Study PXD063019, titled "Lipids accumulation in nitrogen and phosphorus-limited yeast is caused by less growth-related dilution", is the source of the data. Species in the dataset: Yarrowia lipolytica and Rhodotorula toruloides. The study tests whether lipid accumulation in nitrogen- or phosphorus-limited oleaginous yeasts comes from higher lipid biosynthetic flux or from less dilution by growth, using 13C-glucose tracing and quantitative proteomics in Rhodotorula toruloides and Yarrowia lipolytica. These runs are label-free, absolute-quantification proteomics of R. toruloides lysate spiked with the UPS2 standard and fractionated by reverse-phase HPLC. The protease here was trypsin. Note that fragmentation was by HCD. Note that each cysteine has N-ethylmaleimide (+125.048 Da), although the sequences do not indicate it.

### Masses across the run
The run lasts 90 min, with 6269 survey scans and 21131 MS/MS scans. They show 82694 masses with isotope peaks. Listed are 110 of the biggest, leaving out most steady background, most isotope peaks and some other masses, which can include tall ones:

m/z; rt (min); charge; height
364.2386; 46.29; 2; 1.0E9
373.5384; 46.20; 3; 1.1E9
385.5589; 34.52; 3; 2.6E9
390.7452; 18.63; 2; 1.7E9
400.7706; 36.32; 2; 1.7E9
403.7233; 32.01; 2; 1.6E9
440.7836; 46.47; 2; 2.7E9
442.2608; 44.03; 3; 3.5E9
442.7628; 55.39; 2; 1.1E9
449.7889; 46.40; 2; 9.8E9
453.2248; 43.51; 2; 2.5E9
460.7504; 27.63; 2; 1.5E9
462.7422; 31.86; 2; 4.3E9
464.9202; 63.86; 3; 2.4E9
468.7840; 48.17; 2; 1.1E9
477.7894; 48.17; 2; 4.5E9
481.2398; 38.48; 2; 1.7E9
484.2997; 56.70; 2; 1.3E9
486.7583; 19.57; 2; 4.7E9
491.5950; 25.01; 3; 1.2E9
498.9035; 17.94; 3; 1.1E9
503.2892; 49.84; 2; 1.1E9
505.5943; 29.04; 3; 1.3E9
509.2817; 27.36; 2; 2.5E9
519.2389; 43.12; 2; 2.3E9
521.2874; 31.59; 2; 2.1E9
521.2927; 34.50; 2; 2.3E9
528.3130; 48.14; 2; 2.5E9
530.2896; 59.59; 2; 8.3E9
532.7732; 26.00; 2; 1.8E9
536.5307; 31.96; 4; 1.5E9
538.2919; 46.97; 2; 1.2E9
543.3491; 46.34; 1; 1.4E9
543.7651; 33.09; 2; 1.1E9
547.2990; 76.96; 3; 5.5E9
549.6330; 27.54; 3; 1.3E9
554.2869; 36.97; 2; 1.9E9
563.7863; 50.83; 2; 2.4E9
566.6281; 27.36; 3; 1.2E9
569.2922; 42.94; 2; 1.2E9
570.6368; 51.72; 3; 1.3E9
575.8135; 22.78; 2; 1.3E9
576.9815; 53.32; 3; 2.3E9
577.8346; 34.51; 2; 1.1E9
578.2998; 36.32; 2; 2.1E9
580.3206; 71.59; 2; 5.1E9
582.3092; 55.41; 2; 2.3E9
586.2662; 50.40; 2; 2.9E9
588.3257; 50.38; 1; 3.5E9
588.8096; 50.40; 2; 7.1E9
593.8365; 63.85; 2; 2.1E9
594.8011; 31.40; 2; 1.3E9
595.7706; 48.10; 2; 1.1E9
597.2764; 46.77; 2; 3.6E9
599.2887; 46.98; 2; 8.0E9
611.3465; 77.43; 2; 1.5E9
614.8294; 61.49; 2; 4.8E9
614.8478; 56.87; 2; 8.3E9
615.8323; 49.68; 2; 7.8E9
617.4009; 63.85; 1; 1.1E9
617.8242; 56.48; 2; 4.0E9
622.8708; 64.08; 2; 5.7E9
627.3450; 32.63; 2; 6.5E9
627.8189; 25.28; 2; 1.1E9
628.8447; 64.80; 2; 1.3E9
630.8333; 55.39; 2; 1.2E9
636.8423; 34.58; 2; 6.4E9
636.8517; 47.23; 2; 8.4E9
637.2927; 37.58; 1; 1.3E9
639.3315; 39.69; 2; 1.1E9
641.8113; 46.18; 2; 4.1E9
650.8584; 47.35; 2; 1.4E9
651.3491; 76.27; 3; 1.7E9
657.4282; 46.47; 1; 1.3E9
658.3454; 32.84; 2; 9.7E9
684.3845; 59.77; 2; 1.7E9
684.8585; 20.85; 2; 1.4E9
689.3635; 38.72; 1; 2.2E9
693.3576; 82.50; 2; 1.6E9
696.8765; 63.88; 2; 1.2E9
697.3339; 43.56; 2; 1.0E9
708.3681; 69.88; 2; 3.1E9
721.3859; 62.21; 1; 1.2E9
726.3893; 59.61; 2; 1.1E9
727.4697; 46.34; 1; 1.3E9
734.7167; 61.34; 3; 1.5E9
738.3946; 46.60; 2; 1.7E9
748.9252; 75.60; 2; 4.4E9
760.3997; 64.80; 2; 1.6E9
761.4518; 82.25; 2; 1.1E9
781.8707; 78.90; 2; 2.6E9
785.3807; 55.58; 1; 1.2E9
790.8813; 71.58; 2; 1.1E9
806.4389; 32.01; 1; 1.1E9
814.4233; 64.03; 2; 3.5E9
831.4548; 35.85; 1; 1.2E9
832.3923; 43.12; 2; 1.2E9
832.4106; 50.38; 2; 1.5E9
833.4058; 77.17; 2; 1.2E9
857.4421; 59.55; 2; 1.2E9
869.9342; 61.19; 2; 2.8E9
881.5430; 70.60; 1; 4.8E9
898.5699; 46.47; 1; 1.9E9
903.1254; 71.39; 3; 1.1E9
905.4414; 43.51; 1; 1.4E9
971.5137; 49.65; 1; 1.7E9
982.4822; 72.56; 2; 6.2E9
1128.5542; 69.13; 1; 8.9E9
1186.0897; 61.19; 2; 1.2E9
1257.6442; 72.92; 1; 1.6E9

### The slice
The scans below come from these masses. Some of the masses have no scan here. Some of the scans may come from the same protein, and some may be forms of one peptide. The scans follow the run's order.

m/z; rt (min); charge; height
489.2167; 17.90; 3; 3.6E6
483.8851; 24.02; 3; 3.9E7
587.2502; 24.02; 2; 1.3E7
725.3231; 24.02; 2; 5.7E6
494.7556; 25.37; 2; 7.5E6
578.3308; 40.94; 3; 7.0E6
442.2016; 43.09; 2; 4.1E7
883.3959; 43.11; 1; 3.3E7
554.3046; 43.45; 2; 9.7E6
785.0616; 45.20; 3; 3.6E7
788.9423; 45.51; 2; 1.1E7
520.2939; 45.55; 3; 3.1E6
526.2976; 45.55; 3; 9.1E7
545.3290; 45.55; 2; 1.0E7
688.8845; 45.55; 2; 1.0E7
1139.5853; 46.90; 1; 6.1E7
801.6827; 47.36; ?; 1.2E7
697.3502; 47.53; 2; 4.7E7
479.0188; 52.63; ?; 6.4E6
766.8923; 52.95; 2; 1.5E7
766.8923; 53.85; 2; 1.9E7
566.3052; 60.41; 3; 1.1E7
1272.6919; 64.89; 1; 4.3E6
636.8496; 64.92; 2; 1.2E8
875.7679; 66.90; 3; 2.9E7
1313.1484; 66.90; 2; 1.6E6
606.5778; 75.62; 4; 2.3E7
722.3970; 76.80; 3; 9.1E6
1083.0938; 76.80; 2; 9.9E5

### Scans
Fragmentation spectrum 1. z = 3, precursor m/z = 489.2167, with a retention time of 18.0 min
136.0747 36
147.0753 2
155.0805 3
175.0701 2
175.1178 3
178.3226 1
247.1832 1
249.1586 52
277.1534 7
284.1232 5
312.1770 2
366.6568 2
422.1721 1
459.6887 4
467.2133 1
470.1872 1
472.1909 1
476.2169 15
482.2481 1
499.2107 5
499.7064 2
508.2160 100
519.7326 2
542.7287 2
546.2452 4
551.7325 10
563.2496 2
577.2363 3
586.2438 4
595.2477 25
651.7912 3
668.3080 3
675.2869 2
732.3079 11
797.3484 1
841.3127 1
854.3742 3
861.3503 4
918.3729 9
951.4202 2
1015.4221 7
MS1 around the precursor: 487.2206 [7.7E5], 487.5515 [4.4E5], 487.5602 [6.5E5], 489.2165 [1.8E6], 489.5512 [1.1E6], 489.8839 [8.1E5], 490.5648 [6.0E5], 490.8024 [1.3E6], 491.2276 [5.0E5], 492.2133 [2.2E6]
Sequence: YISSPGEGESM(ox)HR (secure, 99%)
What each peak is: imm Y 136.0747; int SS-CO 147.0753; int PG 155.0805; int SS 175.0701; y1 175.1178; a2 249.1586; b2 277.1534; int PGE 284.1232; y2 312.1770; y6 2+ 366.6568; y7-H2O 2+ 422.1721; y8 2+ 459.6887; int PGEGE 470.1872; y9-CH4SO 2+ 476.2169; y4-CH4SO 482.2481; y9-H2O 2+ 499.2107; y9-NH3 2+ 499.7064; y9 2+ 508.2160; y10-CH4SO 2+ 519.7326; y10-H2O 2+ 542.7287; y4 546.2452; y10 2+ 551.7325; y11-CH4SO 2+ 563.2496; y11-H2O 2+ 586.2438; y11 2+ 595.2477; y12 2+ 651.7912; y6-CH4SO 668.3080; y5 675.2869; y6 732.3079; y7-CH4SO 797.3484; y8-CH4SO 854.3742; y7 861.3503; y8 918.3729; y9-CH4SO 951.4202; y9 1015.4221

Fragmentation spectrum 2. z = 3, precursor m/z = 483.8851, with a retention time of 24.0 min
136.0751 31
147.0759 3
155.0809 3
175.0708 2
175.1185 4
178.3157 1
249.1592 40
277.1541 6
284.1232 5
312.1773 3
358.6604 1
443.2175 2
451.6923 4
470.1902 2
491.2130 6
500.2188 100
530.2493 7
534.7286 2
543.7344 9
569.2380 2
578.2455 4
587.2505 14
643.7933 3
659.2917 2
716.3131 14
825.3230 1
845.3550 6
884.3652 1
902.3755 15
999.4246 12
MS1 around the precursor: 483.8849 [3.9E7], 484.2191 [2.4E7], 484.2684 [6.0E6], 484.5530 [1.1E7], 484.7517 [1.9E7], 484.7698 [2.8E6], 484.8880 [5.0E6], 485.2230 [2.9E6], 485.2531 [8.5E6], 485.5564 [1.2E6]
Relative to scan 1, this peptide measures about 15.99 Da lighter. The peaks in common include scan 1's b2, y1 and y2. Shifted by that mass, divided by the ion's charge: scan 1's y4 to 530.2493, y5 to 659.2917, y6 to 716.3131, y6 2+ to 358.6604, y7 to 845.3550.
Sequence: YISSPGEGESMHR (secure, 99%)
What each peak is: imm Y 136.0751; int SS-CO 147.0759; int PG 155.0809; int SS 175.0708; y1 175.1185; a2 249.1592; b2 277.1541; int PGE 284.1232; y2 312.1773; y6 2+ 358.6604; y3 443.2175; y8 2+ 451.6923; int PGEGE 470.1902; y9-H2O 2+ 491.2130; y9 2+ 500.2188; y4 530.2493; y10-H2O 2+ 534.7286; y10 2+ 543.7344; y11-H2O 2+ 578.2455; y11 2+ 587.2505; y12 2+ 643.7933; y5 659.2917; y6 716.3131; y7 845.3550; y8-H2O 884.3652; y8 902.3755; y9 999.4246

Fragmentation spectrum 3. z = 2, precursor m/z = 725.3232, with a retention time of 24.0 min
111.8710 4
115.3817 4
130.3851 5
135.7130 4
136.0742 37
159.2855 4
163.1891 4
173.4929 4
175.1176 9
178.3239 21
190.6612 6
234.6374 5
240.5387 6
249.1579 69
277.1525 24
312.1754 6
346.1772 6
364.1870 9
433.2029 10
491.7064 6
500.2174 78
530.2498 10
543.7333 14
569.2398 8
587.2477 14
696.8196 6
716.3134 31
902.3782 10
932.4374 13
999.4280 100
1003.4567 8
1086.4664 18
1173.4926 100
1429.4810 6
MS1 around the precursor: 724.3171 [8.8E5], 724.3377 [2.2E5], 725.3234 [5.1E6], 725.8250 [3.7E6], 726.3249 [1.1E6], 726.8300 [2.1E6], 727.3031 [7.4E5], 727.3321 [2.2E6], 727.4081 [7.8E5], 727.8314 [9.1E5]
Same neutral mass as scan 2, in a different charge state and at about the same time. The peaks in common include scan 2's y2, y4, y6, y8, y9, y9 2+, y10 2+ and y11 2+.
Sequence: YISSPGEGESMHR (secure, 99%)
What each peak is: imm Y 136.0742; y1 175.1176; a2 249.1579; b2 277.1525; y2 312.1754; b3-H2O 346.1772; b3 364.1870; b4-H2O 433.2029; y9-NH3 2+ 491.7064; y9 2+ 500.2174; y4 530.2498; y10 2+ 543.7333; y11 2+ 587.2477; y6 716.3134; y8 902.3782; y9 999.4280; y10 1086.4664; y11 1173.4926

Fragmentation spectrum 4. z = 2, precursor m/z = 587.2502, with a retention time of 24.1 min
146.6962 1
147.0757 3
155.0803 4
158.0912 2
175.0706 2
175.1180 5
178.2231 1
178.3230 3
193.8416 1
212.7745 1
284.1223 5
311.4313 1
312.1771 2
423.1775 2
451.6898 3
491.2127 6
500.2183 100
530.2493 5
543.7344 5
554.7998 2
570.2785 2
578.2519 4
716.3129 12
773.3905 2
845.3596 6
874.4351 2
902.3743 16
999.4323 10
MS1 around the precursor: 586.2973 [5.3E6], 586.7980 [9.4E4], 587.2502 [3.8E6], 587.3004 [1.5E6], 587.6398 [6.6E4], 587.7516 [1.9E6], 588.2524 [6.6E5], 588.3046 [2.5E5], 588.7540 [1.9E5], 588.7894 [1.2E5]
Against scan 3, this peptide measures about 276.15 Da lighter. The two peak together, so the shorter may have broken off the longer in the ion source. Recurring here: that scan's y1, y2, y4, y6, y8, y9, y9 2+ and y10 2+.
Sequence: SSPGEGESMHR (secure, 99%)
What each peak is: a2 147.0757; int PG 155.0803; y1-NH3 158.0912; b2 175.0706; y1 175.1180; int PGE 284.1223; y2 312.1771; y7 2+ 423.1775; y8 2+ 451.6898; y9-H2O 2+ 491.2127; y9 2+ 500.2183; y4 530.2493; y10 2+ 543.7344; p-H2O 2+ 578.2519; y6 716.3129; y7 845.3596; y8 902.3743; y9 999.4323

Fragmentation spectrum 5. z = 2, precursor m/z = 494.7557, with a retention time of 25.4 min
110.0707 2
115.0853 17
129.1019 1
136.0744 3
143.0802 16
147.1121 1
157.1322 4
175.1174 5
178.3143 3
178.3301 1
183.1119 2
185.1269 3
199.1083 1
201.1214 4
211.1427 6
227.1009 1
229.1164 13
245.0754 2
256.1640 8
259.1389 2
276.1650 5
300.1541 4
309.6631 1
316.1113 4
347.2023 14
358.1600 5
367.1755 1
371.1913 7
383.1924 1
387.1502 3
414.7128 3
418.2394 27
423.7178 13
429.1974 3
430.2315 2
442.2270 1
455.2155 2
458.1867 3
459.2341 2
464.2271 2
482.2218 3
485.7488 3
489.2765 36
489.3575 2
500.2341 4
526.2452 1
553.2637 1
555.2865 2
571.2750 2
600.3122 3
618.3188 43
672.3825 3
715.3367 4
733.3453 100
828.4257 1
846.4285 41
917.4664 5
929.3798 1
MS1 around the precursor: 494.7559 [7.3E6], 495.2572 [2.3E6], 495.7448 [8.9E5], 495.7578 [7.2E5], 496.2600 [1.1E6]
Sequence: AALDEAAATR (secure, 99%)
What each peak is: a2 115.0853; b2 143.0802; int AL-CO 157.1322; y1 175.1174; int AL 185.1269; int LD-CO 201.1214; int LD 229.1164; int DE 245.0754; b3 256.1640; y2-NH3 259.1389; y2 276.1650; int ALD 300.1541; y6 2+ 309.6631; int DEA 316.1113; y3 347.2023; int LDE 358.1600; y7 2+ 367.1755; b4 371.1913; int DEAA 387.1502; y8-H2O 2+ 414.7128; y4 418.2394; y8 2+ 423.7178; int ALDE 429.1974; y9 2+ 459.2341; b5-H2O 482.2218; p-H2O 2+ 485.7488; y5 489.2765; b5 500.2341; b6-H2O 553.2637; b6 571.2750; y6-H2O 600.3122; y6 618.3188; y7-H2O 715.3367; y7 733.3453; y8-H2O 828.4257; y8 846.4285; y9 917.4664

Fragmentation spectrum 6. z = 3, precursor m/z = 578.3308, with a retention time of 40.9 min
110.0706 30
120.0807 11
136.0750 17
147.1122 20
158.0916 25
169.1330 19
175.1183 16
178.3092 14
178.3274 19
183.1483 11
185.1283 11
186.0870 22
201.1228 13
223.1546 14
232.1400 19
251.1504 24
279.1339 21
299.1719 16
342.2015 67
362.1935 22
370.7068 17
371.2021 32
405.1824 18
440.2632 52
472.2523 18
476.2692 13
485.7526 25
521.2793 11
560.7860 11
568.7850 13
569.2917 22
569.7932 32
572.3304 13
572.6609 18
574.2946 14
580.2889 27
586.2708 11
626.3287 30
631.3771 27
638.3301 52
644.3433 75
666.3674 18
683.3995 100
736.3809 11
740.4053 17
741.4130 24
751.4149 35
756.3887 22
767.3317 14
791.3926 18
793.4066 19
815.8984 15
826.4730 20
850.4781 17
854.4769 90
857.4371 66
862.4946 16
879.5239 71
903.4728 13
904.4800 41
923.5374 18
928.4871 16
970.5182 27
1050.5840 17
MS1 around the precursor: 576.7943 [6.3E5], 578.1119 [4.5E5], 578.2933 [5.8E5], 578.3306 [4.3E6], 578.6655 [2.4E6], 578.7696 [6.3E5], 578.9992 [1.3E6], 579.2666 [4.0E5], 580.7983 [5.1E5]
Sequence: RVTDATPIPVPGTRPR (probable, 90%)
What each peak is: b2-NH3 2+ 120.0807; y1-NH3 158.0916; y1 175.1183; int VT 201.1228; y6 2+ 342.2015; b7-H2O 2+ 362.1935; b7 2+ 371.2021; y8 2+ 440.2632; b4 472.2523; b9 2+ 476.2692; p-H2O 3+ 572.3304; p-NH3 3+ 572.6609; b6-H2O 626.3287; y12 2+ 631.3771; b6 644.3433; y6-NH3 666.3674; y6 683.3995; b8 854.4769; y8-NH3 862.4946; y8 879.5239; b10 1050.5840

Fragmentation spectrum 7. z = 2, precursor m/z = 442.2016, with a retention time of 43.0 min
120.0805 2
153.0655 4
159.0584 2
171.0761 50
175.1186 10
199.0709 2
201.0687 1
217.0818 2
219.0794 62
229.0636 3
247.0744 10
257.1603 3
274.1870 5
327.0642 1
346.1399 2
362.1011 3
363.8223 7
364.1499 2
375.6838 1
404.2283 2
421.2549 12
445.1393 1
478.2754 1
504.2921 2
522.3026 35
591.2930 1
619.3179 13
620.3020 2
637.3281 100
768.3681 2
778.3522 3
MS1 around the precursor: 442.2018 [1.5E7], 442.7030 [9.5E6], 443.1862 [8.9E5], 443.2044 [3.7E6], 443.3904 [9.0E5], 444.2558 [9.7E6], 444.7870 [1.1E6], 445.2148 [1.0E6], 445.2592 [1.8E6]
Sequence: DMDTFVR (secure, 99%)
What each peak is: imm F 120.0805; y1 175.1186; int DT-H2O 199.0709; int DT 217.0818; a2 219.0794; b2-H2O 229.0636; b2 247.0744; y2-NH3 257.1603; y2 274.1870; int DTF-H2O 346.1399; b3 362.1011; int DTF 364.1499; y6-H2O 2+ 375.6838; y3-NH3 404.2283; y3 421.2549; b4-H2O 445.1393; y4-H2O 504.2921; y4 522.3026; y5-H2O 619.3179; y5-NH3 620.3020; y5 637.3281; y6 768.3681

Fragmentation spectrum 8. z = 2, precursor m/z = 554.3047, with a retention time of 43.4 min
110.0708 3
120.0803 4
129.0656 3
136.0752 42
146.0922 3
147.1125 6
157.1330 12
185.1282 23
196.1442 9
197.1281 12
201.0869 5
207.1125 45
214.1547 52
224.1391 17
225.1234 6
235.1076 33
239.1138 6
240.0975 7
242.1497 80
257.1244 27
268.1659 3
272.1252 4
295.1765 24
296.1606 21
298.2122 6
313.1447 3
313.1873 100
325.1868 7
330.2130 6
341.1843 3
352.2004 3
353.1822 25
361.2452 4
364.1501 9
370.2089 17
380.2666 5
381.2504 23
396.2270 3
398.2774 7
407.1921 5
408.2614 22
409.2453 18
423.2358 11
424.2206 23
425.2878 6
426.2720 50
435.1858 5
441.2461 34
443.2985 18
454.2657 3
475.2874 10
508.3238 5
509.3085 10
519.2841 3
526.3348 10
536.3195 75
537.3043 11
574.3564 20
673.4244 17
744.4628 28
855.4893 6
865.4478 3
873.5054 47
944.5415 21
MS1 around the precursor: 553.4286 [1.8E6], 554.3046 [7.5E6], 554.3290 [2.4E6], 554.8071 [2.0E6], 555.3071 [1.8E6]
Sequence: YAEAVVNTLK (secure, 99%)
What each peak is: imm Y 136.0752; y1 147.1125; a2 207.1125; b2 235.1076; int AEA 272.1252; int VVN 313.1873; y3 361.2452; b3 364.1501; a4 407.1921; b4 435.1858; y4 475.2874; y5 574.3564; y6 673.4244; y7 744.4628; y8-H2O 855.4893; y8 873.5054; y9 944.5415

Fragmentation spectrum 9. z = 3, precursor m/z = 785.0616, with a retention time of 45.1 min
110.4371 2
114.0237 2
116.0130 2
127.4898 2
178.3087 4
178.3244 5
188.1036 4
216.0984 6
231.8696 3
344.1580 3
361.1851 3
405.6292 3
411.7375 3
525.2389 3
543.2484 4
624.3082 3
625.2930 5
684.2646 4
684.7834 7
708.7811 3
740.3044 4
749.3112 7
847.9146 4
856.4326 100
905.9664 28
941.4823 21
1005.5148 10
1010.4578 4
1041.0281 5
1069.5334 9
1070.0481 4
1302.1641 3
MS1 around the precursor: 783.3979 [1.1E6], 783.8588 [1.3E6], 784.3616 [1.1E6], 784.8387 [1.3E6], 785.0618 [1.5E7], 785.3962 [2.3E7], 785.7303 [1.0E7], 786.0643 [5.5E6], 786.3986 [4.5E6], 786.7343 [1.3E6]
Sequence: NTGAQAVPTAPESVALREEQER (probable, 90%)
What each peak is: a2 188.1036; b2 216.0984; b4 344.1580; b6-H2O 525.2389; b6 543.2484; b7-H2O 624.3082; b7-NH3 625.2930; y15-NH3 2+ 847.9146; y15 2+ 856.4326; y16 2+ 905.9664; y17 2+ 941.4823; y18 2+ 1005.5148; y19 2+ 1041.0281; y20 2+ 1069.5334

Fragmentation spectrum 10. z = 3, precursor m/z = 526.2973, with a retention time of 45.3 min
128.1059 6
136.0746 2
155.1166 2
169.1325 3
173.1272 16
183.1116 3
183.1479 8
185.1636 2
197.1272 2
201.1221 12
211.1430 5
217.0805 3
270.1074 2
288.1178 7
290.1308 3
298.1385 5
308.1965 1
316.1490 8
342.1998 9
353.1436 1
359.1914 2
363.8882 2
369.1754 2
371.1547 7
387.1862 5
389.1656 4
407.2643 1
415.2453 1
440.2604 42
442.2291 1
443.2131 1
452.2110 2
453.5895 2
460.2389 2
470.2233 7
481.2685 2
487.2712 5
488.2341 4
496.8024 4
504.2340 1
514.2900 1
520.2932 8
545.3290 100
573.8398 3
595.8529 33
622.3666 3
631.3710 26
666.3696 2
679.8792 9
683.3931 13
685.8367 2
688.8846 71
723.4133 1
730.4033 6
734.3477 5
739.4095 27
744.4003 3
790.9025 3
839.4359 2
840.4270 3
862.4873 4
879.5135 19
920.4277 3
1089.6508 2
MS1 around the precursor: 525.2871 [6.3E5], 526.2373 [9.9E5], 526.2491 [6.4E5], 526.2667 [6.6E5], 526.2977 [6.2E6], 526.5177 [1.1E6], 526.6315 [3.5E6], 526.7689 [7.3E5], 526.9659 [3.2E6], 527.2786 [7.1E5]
Relative to scan 6, the neutral mass is about 156.10 Da lighter. The peaks in common include that scan's y6, y6 2+, y8, y8 2+ and y12 2+. Moved by the same mass: scan 6's b4 to 316.1490 (b3 here), b6 to 488.2341 (b5 here).
Sequence: VTDATPIPVPGTRPR (secure, 99%)
What each peak is: int PV-CO 169.1325; a2 173.1272; b2-H2O 183.1116; int PI-CO 183.1479; int PV 197.1272; b2 201.1221; int PI 211.1430; int TD 217.0805; int TDA-H2O 270.1074; int TDA 288.1178; b3-H2O 298.1385; int PIP 308.1965; b3 316.1490; y6 2+ 342.1998; a4 359.1914; b4-H2O 369.1754; b4 387.1862; int TDAT 389.1656; int PIPV 407.2643; y8 2+ 440.2604; a5 460.2389; b5-H2O 470.2233; b5 488.2341; y9 2+ 496.8024; p-H2O 3+ 520.2932; y10 2+ 545.3290; y11 2+ 595.8529; y12-H2O 2+ 622.3666; y12 2+ 631.3710; y6-NH3 666.3696; y13-H2O 2+ 679.8792; y6 683.3931; y13 2+ 688.8846; y14-H2O 2+ 730.4033; y14 2+ 739.4095; y8-NH3 862.4873; y8 879.5135; y10 1089.6508

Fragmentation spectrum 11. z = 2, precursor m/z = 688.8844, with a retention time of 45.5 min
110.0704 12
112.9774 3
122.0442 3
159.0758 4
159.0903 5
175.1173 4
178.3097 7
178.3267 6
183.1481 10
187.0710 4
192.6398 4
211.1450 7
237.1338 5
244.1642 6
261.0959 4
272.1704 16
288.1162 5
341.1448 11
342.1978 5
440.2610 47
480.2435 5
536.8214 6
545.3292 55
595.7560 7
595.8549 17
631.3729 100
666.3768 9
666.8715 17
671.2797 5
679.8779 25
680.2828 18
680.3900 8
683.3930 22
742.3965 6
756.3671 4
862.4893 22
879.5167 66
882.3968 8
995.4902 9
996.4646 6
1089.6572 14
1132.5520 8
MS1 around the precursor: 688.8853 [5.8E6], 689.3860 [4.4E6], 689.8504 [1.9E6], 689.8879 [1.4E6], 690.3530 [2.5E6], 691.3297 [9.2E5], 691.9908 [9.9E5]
Against scan 10, this peptide measures about 200.12 Da lighter. The two peak together, so the shorter may have broken off the longer in the ion source. Recurring here: scan 10's y6, y6 2+, y8, y8 2+, y10, y10 2+, y11 2+ and y12 2+. Shifted by that mass: that scan's b4 to 187.0710 (b2 here), b5 to 288.1162 (b3 here).
Sequence: DATPIPVPGTRPR (secure, 99%)
What each peak is: a2 159.0758; y1 175.1173; int PI-CO 183.1481; b2 187.0710; int PI 211.1450; y2 272.1704; b3 288.1162; y6 2+ 342.1978; y8 2+ 440.2610; b5-H2O 480.2435; y10-NH3 2+ 536.8214; y10 2+ 545.3292; y11 2+ 595.8549; y12 2+ 631.3729; y6-NH3 666.3768; p-H2O 2+ 679.8779; y6 683.3930; y8-NH3 862.4893; y8 879.5167; y10 1089.6572

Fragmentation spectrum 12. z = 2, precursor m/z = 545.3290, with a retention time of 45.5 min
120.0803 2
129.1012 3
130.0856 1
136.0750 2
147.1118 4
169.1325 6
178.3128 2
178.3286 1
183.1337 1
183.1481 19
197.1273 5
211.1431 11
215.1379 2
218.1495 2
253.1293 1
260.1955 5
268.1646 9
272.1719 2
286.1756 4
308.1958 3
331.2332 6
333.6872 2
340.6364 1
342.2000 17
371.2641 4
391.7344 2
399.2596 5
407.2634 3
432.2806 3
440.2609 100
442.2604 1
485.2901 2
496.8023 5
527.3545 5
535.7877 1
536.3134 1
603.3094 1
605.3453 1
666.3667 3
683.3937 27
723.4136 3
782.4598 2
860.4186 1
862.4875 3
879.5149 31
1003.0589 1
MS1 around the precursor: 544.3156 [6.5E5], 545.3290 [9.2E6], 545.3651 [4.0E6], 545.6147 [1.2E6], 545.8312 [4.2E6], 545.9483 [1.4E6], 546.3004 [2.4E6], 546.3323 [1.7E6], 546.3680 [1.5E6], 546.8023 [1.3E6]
Relative to scan 11, this peptide measures about 287.11 Da lighter. The two peak together, so the shorter may have broken off the longer in the ion source. Shared peaks include that scan's y2, y6, y6 2+, y8 and y8 2+.
Sequence: PIPVPGTRPR (secure, 99%)
What each peak is: int PV-CO 169.1325; a2 183.1481; int PV 197.1273; b2 211.1431; y2 272.1719; b3 308.1958; y6-NH3 2+ 333.6872; y6 2+ 342.2000; y7 2+ 391.7344; b4 407.2634; y8 2+ 440.2609; y9 2+ 496.8023; y6-NH3 666.3667; y6 683.3937; y7 782.4598; y8-NH3 862.4875; y8 879.5149

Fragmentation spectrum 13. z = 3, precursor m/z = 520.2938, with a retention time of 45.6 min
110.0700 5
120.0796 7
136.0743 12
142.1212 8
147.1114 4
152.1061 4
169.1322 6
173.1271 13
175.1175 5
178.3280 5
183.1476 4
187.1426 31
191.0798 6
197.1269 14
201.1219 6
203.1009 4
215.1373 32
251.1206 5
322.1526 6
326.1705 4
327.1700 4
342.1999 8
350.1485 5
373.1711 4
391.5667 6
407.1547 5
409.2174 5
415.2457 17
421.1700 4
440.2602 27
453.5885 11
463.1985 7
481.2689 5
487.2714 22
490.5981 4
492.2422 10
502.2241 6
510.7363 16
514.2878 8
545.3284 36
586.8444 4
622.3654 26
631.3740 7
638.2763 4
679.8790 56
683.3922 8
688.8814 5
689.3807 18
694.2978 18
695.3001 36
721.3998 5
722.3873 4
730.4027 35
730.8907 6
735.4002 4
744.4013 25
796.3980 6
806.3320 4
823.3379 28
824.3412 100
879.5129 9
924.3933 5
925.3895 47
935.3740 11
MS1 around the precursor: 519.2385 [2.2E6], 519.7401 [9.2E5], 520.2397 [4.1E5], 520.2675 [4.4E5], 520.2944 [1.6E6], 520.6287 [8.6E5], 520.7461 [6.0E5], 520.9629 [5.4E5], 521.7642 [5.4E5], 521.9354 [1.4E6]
Relative to scan 10, the neutral mass is about 18.01 Da lighter. Shared peaks include that scan's b2, y6, y6 2+, y8, y8 2+ and y10 2+. Shifted by that mass, divided by the ion's charge: scan 10's y11 2+ to 586.8444, y12 2+ to 622.3654, y13 2+ to 679.8790, y14 2+ to 730.4027.
Sequence: VTDAT(-h2o)PIPVPGTRPR (probable, 90%)
What each peak is: a2 173.1271; y1 175.1175; b2 201.1219; y6 2+ 342.1999; y12 3+ 415.2457; y8 2+ 440.2602; y13 3+ 453.5885; y14 3+ 487.2714; p-H2O 3+ 514.2878; y10 2+ 545.3284; y11 2+ 586.8444; y12 2+ 622.3654; y13 2+ 679.8790; y6 683.3922; y14-H2O 2+ 721.3998; y14 2+ 730.4027; y8 879.5129

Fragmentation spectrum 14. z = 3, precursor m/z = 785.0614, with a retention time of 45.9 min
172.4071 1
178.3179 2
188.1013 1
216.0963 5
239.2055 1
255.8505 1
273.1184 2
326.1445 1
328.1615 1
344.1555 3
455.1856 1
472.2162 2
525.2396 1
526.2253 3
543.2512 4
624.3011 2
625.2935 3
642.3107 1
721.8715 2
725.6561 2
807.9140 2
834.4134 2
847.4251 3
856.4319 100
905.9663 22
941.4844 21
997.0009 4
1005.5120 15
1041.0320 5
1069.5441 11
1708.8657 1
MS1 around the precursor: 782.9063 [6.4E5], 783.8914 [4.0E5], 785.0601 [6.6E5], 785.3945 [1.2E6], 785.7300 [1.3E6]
Same precursor as scan 9. The peaks in common include scan 9's b4, b6, y15 2+, y16 2+, y17 2+, y18 2+, y19 2+ and y20 2+.
Sequence: NTGAQAVPTAPESVALREEQER (probable, 90%)
What each peak is: a2 188.1013; b2 216.0963; b3 273.1184; b4-H2O 326.1445; int GAQA 328.1615; b4 344.1555; b5-NH3 455.1856; b5 472.2162; b6-H2O 525.2396; b6-NH3 526.2253; b6 543.2512; b7-NH3 625.2935; y15-H2O 2+ 847.4251; y15 2+ 856.4319; y16 2+ 905.9663; y17 2+ 941.4844; y18-NH3 2+ 997.0009; y18 2+ 1005.5120; y19 2+ 1041.0320; y20 2+ 1069.5441

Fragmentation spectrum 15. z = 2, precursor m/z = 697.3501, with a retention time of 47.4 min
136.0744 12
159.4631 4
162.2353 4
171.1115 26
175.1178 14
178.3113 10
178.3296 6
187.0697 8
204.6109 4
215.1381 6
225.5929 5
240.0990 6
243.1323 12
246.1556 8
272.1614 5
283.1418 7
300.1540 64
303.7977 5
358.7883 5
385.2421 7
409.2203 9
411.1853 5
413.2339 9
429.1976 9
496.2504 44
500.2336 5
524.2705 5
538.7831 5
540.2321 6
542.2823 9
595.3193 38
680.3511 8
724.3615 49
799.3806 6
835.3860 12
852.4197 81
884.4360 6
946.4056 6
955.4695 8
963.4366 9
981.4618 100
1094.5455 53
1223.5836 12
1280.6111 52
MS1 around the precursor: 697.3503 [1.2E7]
Sequence: IGELEQEVSYAR (secure, 99%)
What each peak is: imm Y 136.0744; b2 171.1115; y1 175.1178; int GE 187.0697; int EL-CO 215.1381; int EL 243.1323; y2 246.1556; a3 272.1614; b3 300.1540; a4 385.2421; y3 409.2203; b4 413.2339; int GELE 429.1976; y4 496.2504; int ELEQ 500.2336; b5-H2O 524.2705; b5 542.2823; y5 595.3193; y6 724.3615; b7 799.3806; y7-NH3 835.3860; y7 852.4197; y8 981.4618; y9 1094.5455; y10 1223.5836; y11 1280.6111

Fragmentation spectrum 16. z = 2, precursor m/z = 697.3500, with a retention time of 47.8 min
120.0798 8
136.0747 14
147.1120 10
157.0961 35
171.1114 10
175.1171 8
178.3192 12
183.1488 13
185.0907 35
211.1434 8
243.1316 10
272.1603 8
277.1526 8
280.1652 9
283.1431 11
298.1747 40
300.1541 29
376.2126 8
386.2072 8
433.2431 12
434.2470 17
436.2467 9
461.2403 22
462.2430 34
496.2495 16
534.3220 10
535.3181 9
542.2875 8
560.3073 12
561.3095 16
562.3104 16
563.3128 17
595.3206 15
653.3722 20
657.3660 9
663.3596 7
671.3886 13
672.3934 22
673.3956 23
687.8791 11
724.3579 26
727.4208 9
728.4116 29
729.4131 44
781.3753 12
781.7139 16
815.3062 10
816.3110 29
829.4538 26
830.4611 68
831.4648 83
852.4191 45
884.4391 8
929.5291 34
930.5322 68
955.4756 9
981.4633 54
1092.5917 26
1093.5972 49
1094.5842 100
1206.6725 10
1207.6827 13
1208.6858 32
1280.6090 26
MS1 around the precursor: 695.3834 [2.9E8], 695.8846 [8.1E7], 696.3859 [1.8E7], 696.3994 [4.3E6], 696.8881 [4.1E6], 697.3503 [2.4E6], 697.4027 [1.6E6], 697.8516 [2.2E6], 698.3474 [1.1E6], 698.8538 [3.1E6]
The same precursor as scan 15 and at about the same time. Recurring here: that scan's b5, y1, y4, y5, y6, y7, y8 and y11.
Sequence: IGELEQEVSYAR (secure, 99%)
What each peak is: imm Y 136.0747; b2 171.1114; y1 175.1171; a3 272.1603; b3 300.1541; y4 496.2495; b5 542.2875; y5 595.3206; y6 724.3579; b7-H2O 781.3753; y7 852.4191; y8 981.4633; y11 1280.6090

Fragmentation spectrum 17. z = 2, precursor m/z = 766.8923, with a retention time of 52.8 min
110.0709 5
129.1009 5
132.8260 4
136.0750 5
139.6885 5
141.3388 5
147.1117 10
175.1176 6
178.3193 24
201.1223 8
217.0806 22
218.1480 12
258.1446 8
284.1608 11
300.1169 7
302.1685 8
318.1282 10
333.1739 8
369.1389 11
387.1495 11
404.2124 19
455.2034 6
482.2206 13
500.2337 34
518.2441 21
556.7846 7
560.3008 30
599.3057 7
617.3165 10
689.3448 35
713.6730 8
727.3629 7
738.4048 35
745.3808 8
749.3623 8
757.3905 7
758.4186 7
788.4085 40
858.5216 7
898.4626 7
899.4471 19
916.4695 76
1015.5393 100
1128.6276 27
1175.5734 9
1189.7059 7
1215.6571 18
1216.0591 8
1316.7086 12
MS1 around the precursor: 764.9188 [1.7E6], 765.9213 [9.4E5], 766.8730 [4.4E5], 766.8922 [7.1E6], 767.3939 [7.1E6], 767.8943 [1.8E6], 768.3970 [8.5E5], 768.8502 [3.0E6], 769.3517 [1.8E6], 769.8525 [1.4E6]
Sequence: TN(deam)TSLVQVEGVADAK (probable, 95%)
What each peak is: y1-H2O 129.1009; y1 147.1117; y2-NH3 201.1223; b2 217.0806; y2 218.1480; int TSL-H2O 284.1608; b3-H2O 300.1169; int TSL 302.1685; b3 318.1282; y3 333.1739; b4-H2O 387.1495; y4 404.2124; b5-H2O 500.2337; b5 518.2441; y6 560.3008; b6-H2O 599.3057; b6 617.3165; y7 689.3448; b7-H2O 727.3629; b7 745.3808; y8 788.4085; y9-H2O 898.4626; y9-NH3 899.4471; y9 916.4695; y10 1015.5393; y11 1128.6276; y12 1215.6571; y13 1316.7086

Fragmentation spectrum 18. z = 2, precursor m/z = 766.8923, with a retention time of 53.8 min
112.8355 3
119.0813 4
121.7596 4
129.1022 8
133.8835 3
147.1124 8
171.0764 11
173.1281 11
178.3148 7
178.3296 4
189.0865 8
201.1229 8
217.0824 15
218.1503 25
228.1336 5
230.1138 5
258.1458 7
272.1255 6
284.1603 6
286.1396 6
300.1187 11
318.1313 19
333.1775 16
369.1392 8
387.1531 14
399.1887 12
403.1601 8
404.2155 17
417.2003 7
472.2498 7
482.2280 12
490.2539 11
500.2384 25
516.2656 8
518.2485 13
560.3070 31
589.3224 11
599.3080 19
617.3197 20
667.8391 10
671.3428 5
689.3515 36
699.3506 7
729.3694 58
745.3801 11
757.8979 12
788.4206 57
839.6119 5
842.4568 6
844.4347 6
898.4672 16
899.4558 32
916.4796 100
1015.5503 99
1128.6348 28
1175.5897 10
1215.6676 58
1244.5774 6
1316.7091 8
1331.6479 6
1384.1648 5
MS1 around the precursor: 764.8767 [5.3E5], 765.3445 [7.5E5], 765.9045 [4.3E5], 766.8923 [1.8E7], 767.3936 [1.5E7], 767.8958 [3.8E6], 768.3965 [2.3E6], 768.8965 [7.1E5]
Same precursor as scan 17. Shared peaks include that scan's y6, y7, y8, y9, y10, y11, y12 and y13.
Sequence: TN(deam)TSLVQVEGVADAK (probable, 95%)
What each peak is: y1-H2O 129.1022; y1 147.1124; a2 189.0865; y2-NH3 201.1229; b2 217.0824; y2 218.1503; int VQ 228.1336; int VEG 286.1396; b3-H2O 300.1187; b3 318.1313; y3 333.1775; b4-H2O 387.1531; y4 404.2155; int N(deam)TSL 417.2003; a5 490.2539; b5-H2O 500.2384; b5 518.2485; y6 560.3070; a6 589.3224; b6-H2O 599.3080; b6 617.3197; y7-H2O 671.3428; y7 689.3515; b7 745.3801; p-H2O 2+ 757.8979; y8 788.4206; b8 844.4347; y9-H2O 898.4672; y9-NH3 899.4558; y9 916.4796; y10 1015.5503; y11 1128.6348; y12 1215.6676; y13 1316.7091

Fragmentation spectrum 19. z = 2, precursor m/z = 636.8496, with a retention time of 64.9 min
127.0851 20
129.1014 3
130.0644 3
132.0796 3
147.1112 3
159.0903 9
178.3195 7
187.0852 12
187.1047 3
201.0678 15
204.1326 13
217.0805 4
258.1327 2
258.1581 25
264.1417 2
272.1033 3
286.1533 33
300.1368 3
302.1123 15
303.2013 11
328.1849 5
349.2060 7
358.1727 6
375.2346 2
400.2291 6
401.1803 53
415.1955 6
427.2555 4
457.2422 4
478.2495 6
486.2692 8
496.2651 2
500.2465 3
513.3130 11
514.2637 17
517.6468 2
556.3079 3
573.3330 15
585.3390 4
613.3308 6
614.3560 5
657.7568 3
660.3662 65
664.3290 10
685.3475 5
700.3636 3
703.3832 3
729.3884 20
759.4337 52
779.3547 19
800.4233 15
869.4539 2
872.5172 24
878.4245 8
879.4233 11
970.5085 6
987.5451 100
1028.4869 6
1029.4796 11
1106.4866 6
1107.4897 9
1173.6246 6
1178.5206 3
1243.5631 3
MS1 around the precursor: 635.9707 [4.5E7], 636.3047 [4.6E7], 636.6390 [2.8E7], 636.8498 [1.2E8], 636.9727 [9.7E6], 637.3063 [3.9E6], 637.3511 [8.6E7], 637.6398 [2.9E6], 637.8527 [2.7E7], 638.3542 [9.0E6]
Sequence: VWDLVSGNVVGK (secure, 99%)
What each peak is: y1-H2O 129.1014; y1 147.1112; imm W 159.0903; y2-NH3 187.1047; y2 204.1326; a2 258.1581; b2 286.1533; int WD 302.1123; y3 303.2013; int DLV 328.1849; int VSGN 358.1727; b3 401.1803; int WDL 415.1955; a4 486.2692; b4 514.2637; y6-NH3 556.3079; y6 573.3330; a5 585.3390; b5 613.3308; y7 660.3662; b6 700.3636; y8 759.4337; y9 872.5172; y10 987.5451; y11 1173.6246
Likely interfering peptide: RGVSITDACVDWETTK, charge 3, m/z 635.97; its peaks: y3 349.2060; b4 400.2291; y4 478.2495; b5 513.3130; b6 614.3560; y5 664.3290; b7 729.3884; y6 779.3547; b8 800.4233; y7 878.4245

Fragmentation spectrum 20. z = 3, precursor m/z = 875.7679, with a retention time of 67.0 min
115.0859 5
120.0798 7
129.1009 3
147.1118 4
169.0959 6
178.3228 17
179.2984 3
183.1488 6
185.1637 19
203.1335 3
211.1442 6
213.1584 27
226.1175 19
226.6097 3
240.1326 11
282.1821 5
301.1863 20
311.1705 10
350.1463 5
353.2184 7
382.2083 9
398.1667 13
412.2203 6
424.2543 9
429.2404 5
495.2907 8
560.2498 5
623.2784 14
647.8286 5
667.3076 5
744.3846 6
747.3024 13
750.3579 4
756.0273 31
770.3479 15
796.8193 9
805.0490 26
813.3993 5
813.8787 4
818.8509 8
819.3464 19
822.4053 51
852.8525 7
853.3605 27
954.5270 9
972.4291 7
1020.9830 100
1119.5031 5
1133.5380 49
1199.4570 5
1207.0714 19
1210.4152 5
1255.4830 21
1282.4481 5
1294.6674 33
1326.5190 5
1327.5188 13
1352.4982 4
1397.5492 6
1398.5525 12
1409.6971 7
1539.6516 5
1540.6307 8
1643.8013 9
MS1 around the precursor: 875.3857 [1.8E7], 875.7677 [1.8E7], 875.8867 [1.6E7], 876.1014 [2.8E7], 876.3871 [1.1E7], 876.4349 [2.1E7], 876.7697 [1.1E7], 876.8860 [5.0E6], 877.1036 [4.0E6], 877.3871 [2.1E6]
Sequence: VIFPQPGQDPHDPENPLSLDQPGK (probable, 90%)
What each peak is: imm F 120.0798; y1-H2O 129.1009; y1 147.1118; int PL-CO 183.1488; a2 185.1637; int PL 211.1442; b2 213.1584; int PQ 226.1175; y3 301.1863; int DPH 350.1463; int PGQD 398.1667; y4-NH3 412.2203; y4 429.2404; int PQPGQD 623.2784; y12 2+ 647.8286; y7 744.3846; y21 3+ 756.0273; y22 3+ 805.0490; y15-H2O 2+ 813.3993; y15-NH3 2+ 813.8787; y15 2+ 822.4053; y9 954.5270; y19 2+ 1020.9830; y21 2+ 1133.5380; y22 2+ 1207.0714; y12 1294.6674; y13 1409.6971; y15 1643.8013

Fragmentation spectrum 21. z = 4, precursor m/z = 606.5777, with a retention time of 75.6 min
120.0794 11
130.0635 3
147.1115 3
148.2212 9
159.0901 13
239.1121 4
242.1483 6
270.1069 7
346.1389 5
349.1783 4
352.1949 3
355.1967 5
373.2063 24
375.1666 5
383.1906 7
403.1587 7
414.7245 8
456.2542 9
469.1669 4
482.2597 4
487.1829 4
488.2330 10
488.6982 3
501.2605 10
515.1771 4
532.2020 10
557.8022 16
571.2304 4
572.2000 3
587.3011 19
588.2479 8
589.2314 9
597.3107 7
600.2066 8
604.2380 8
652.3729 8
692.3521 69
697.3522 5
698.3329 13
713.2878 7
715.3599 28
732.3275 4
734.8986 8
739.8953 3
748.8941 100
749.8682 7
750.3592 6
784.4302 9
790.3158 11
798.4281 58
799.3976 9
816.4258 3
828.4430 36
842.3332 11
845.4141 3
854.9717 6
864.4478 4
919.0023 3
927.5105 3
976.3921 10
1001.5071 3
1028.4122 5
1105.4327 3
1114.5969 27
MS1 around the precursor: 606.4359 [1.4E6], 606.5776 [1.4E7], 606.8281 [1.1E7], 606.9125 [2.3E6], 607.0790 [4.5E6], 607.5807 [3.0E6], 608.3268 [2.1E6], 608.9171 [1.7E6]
Sequence: REGLPVPDHLPGDLVIQVDPEK (secure, 99%)
What each peak is: y1 147.1115; int IQ 242.1483; int PGD 270.1069; y6-H2O 2+ 349.1783; y3-H2O 355.1967; y3 373.2063; int LPGD 383.1906; y7 2+ 414.7245; b4 456.2542; int PGDLV 482.2597; y4 488.2330; b9 2+ 501.2605; b10 2+ 557.8022; y5 587.3011; b6 652.3729; b13 2+ 692.3521; y6-H2O 697.3522; y6-NH3 698.3329; y6 715.3599; b14-H2O 2+ 739.8953; b14 2+ 748.8941; b15 2+ 798.4281; y7 828.4430; b16 2+ 854.9717; b8 864.4478; b17 2+ 919.0023; y8 927.5105; b9 1001.5071; b10 1114.5969

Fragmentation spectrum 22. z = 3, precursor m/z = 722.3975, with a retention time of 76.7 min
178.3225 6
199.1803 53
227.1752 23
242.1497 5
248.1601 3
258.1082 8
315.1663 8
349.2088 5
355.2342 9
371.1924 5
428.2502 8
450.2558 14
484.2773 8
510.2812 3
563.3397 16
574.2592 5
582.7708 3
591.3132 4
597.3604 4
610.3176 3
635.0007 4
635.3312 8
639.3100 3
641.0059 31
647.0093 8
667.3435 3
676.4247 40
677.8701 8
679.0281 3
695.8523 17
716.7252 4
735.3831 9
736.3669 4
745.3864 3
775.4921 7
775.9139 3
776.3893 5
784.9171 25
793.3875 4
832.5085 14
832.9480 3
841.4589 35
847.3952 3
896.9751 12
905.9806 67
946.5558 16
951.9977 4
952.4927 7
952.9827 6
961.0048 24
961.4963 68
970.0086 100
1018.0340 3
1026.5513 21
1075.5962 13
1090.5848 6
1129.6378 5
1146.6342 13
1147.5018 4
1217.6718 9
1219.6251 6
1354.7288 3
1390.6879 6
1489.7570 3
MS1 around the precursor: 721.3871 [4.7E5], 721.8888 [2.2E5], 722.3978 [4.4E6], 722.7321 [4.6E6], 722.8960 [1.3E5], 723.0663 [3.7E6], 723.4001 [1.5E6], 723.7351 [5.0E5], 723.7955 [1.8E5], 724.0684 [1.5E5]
Sequence: LLQEIVDHAAENGVLLTTTK (secure, 99%)
What each peak is: a2 199.1803; b2 227.1752; int LQ 242.1497; y2 248.1601; int QE 258.1082; y3 349.2088; b3 355.2342; int LQE 371.1924; y4 450.2558; b4 484.2773; b9 2+ 510.2812; y5 563.3397; b5 597.3604; b11 2+ 610.3176; y18 3+ 647.0093; b12 2+ 667.3435; y6 676.4247; y13 2+ 677.8701; b13 2+ 695.8523; p-NH3 3+ 716.7252; y14 2+ 735.3831; b14 2+ 745.3864; y7 775.4921; y15-H2O 2+ 775.9139; y15 2+ 784.9171; y8 832.5085; y16-NH3 2+ 832.9480; y16 2+ 841.4589; y17-H2O 2+ 896.9751; y17 2+ 905.9806; y9 946.5558; y18-H2O 2+ 961.0048; y18-NH3 2+ 961.4963; y18 2+ 970.0086; y19-NH3 2+ 1018.0340; y19 2+ 1026.5513; y10 1075.5962; b10 1090.5848; y11 1146.6342; y12 1217.6718; b11 1219.6251; y13 1354.7288; b13 1390.6879; b14 1489.7570

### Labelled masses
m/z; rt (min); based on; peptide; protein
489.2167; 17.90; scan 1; YISSPGEGESM(ox)HR; BY PROTMAP: gi|342319567|gb|EGU11514.1| Signal transducer [Rhodotorula glutinis ATCC 204091] (A0A0K3CF94)
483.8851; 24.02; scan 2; YISSPGEGESMHR; BY PROTMAP: gi|342319567|gb|EGU11514.1| Signal transducer [Rhodotorula glutinis ATCC 204091] (A0A0K3CF94)
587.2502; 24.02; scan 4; SSPGEGESMHR; BY PROTMAP: gi|342319567|gb|EGU11514.1| Signal transducer [Rhodotorula glutinis ATCC 204091] (A0A0K3CF94)
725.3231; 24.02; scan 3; YISSPGEGESMHR; BY PROTMAP: gi|342319567|gb|EGU11514.1| Signal transducer [Rhodotorula glutinis ATCC 204091] (A0A0K3CF94)
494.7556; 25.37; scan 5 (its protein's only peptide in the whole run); AALDEAAATR; BY PROTMAP: gi|472584684|gb|EMS22270.1| centromeric protein E (Cenp-e protein) [Rhodosporidium toruloides NP11] gi|647399209|emb|CDR43760.1| RHTO0S08e05336g1_1 [Rhodosporidium toruloides] (A0A0K3CBD6) (rests on one peptide)
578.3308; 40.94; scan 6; RVTDATPIPVPGTRPR; BY PROTMAP: gi|472587901|gb|EMS25397.1| 37S ribosomal protein [Rhodosporidium toruloides NP11] gi|647401595|emb|CDR47950.1| RHTO0S15e04082g1_1 [Rhodosporidium toruloides] (A0A0K3CEH6)
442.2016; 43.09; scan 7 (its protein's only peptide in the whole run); DMDTFVR; methylmalonate-semialdehyde dehydrogenase (CoA acylating) (A0A061AL30) (rests on one peptide)
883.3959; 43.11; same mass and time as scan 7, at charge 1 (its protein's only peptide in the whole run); DMDTFVR; methylmalonate-semialdehyde dehydrogenase (CoA acylating) (A0A061AL30) (rests on one peptide)
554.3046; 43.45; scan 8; YAEAVVNTLK; Protein transport protein sec16 (A0A0K3CCZ0)
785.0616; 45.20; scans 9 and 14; NTGAQAVPTAPESVALREEQER; serine C-palmitoyltransferase (A0A0K3CNB9)
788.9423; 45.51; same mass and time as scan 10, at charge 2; VTDATPIPVPGTRPR; BY PROTMAP: gi|472587901|gb|EMS25397.1| 37S ribosomal protein [Rhodosporidium toruloides NP11] gi|647401595|emb|CDR47950.1| RHTO0S15e04082g1_1 [Rhodosporidium toruloides] (A0A0K3CEH6)
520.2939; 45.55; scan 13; VTDAT(-h2o)PIPVPGTRPR; BY PROTMAP: gi|472587901|gb|EMS25397.1| 37S ribosomal protein [Rhodosporidium toruloides NP11] gi|647401595|emb|CDR47950.1| RHTO0S15e04082g1_1 [Rhodosporidium toruloides] (A0A0K3CEH6)
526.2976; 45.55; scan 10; VTDATPIPVPGTRPR; BY PROTMAP: gi|472587901|gb|EMS25397.1| 37S ribosomal protein [Rhodosporidium toruloides NP11] gi|647401595|emb|CDR47950.1| RHTO0S15e04082g1_1 [Rhodosporidium toruloides] (A0A0K3CEH6)
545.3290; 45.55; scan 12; PIPVPGTRPR; BY PROTMAP: gi|472587901|gb|EMS25397.1| 37S ribosomal protein [Rhodosporidium toruloides NP11] gi|647401595|emb|CDR47950.1| RHTO0S15e04082g1_1 [Rhodosporidium toruloides] (A0A0K3CEH6)
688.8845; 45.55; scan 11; DATPIPVPGTRPR; BY PROTMAP: gi|472587901|gb|EMS25397.1| 37S ribosomal protein [Rhodosporidium toruloides NP11] gi|647401595|emb|CDR47950.1| RHTO0S15e04082g1_1 [Rhodosporidium toruloides] (A0A0K3CEH6)
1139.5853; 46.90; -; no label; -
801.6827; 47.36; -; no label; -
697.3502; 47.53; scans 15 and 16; IGELEQEVSYAR; Protein transport protein sec16 (A0A0K3CCZ0)
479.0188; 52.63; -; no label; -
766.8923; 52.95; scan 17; TN(deam)TSLVQVEGVADAK; 60S ribosomal protein l33 (A0A511KE95)
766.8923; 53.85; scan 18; TN(deam)TSLVQVEGVADAK; 60S ribosomal protein l33 (A0A511KE95)
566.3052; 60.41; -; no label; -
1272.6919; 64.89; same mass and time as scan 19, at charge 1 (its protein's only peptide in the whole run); VWDLVSGNVVGK; BY PROTMAP: gi|472585965|gb|EMS23507.1| U3 small nucleolar RNA-associated protein 5 [Rhodosporidium toruloides NP11] gi|647395637|emb|CDR37218.1| RHTO0S02e12156g1_1 [Rhodosporidium toruloides] (A0A0K3CHR6) (rests on one peptide)
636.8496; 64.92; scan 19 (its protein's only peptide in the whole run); VWDLVSGNVVGK; BY PROTMAP: gi|472585965|gb|EMS23507.1| U3 small nucleolar RNA-associated protein 5 [Rhodosporidium toruloides NP11] gi|647395637|emb|CDR37218.1| RHTO0S02e12156g1_1 [Rhodosporidium toruloides] (A0A0K3CHR6) (rests on one peptide)
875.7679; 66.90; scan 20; VIFPQPGQDPHDPENPLSLDQPGK; serine C-palmitoyltransferase (A0A0K3CNB9)
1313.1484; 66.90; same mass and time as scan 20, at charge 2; VIFPQPGQDPHDPENPLSLDQPGK; serine C-palmitoyltransferase (A0A0K3CNB9)
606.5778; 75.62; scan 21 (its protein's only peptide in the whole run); REGLPVPDHLPGDLVIQVDPEK; mRNA guanylyltransferase (A0A2T0AIY6) (rests on one peptide)
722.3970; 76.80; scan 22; LLQEIVDHAAENGVLLTTTK; serine C-palmitoyltransferase (A0A0K3CNB9)
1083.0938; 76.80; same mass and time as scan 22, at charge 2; LLQEIVDHAAENGVLLTTTK; serine C-palmitoyltransferase (A0A0K3CNB9)

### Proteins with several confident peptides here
- Scans 1, 2, 3 and 4: 2 peptides of BY PROTMAP: gi|342319567|gb|EGU11514.1| Signal transducer [Rhodotorula glutinis ATCC 204091] (FGENESH: predicted gene_6.25, A0A0K3CF94). These scans cover residues 1420-1432 of its 1758 residues.
- Scans 6, 10, 11, 12 and 13: 4 peptides of BY PROTMAP: gi|472587901|gb|EMS25397.1| 37S ribosomal protein [Rhodosporidium toruloides NP11] gi|647401595|emb|CDR47950.1| RHTO0S15e04082g1_1 [Rhodosporidium toruloides] (FGENESH: predicted gene_7.370, A0A0K3CEH6). These scans cover residues 237-252 of its 257 residues.
- Scans 8, 15 and 16: 2 peptides of Protein transport protein sec16 (FGENESH: predicted gene_6.397, A0A0K3CCZ0). These scans cover residues 1376-1387 and 1747-1756 of its 2264 residues.
- Scans 9, 14, 20 and 22: 3 peptides of serine C-palmitoyltransferase (FGENESH: predicted gene_12.208, A0A0K3CNB9). These scans cover residues 141-164 and 526-567 of its 614 residues.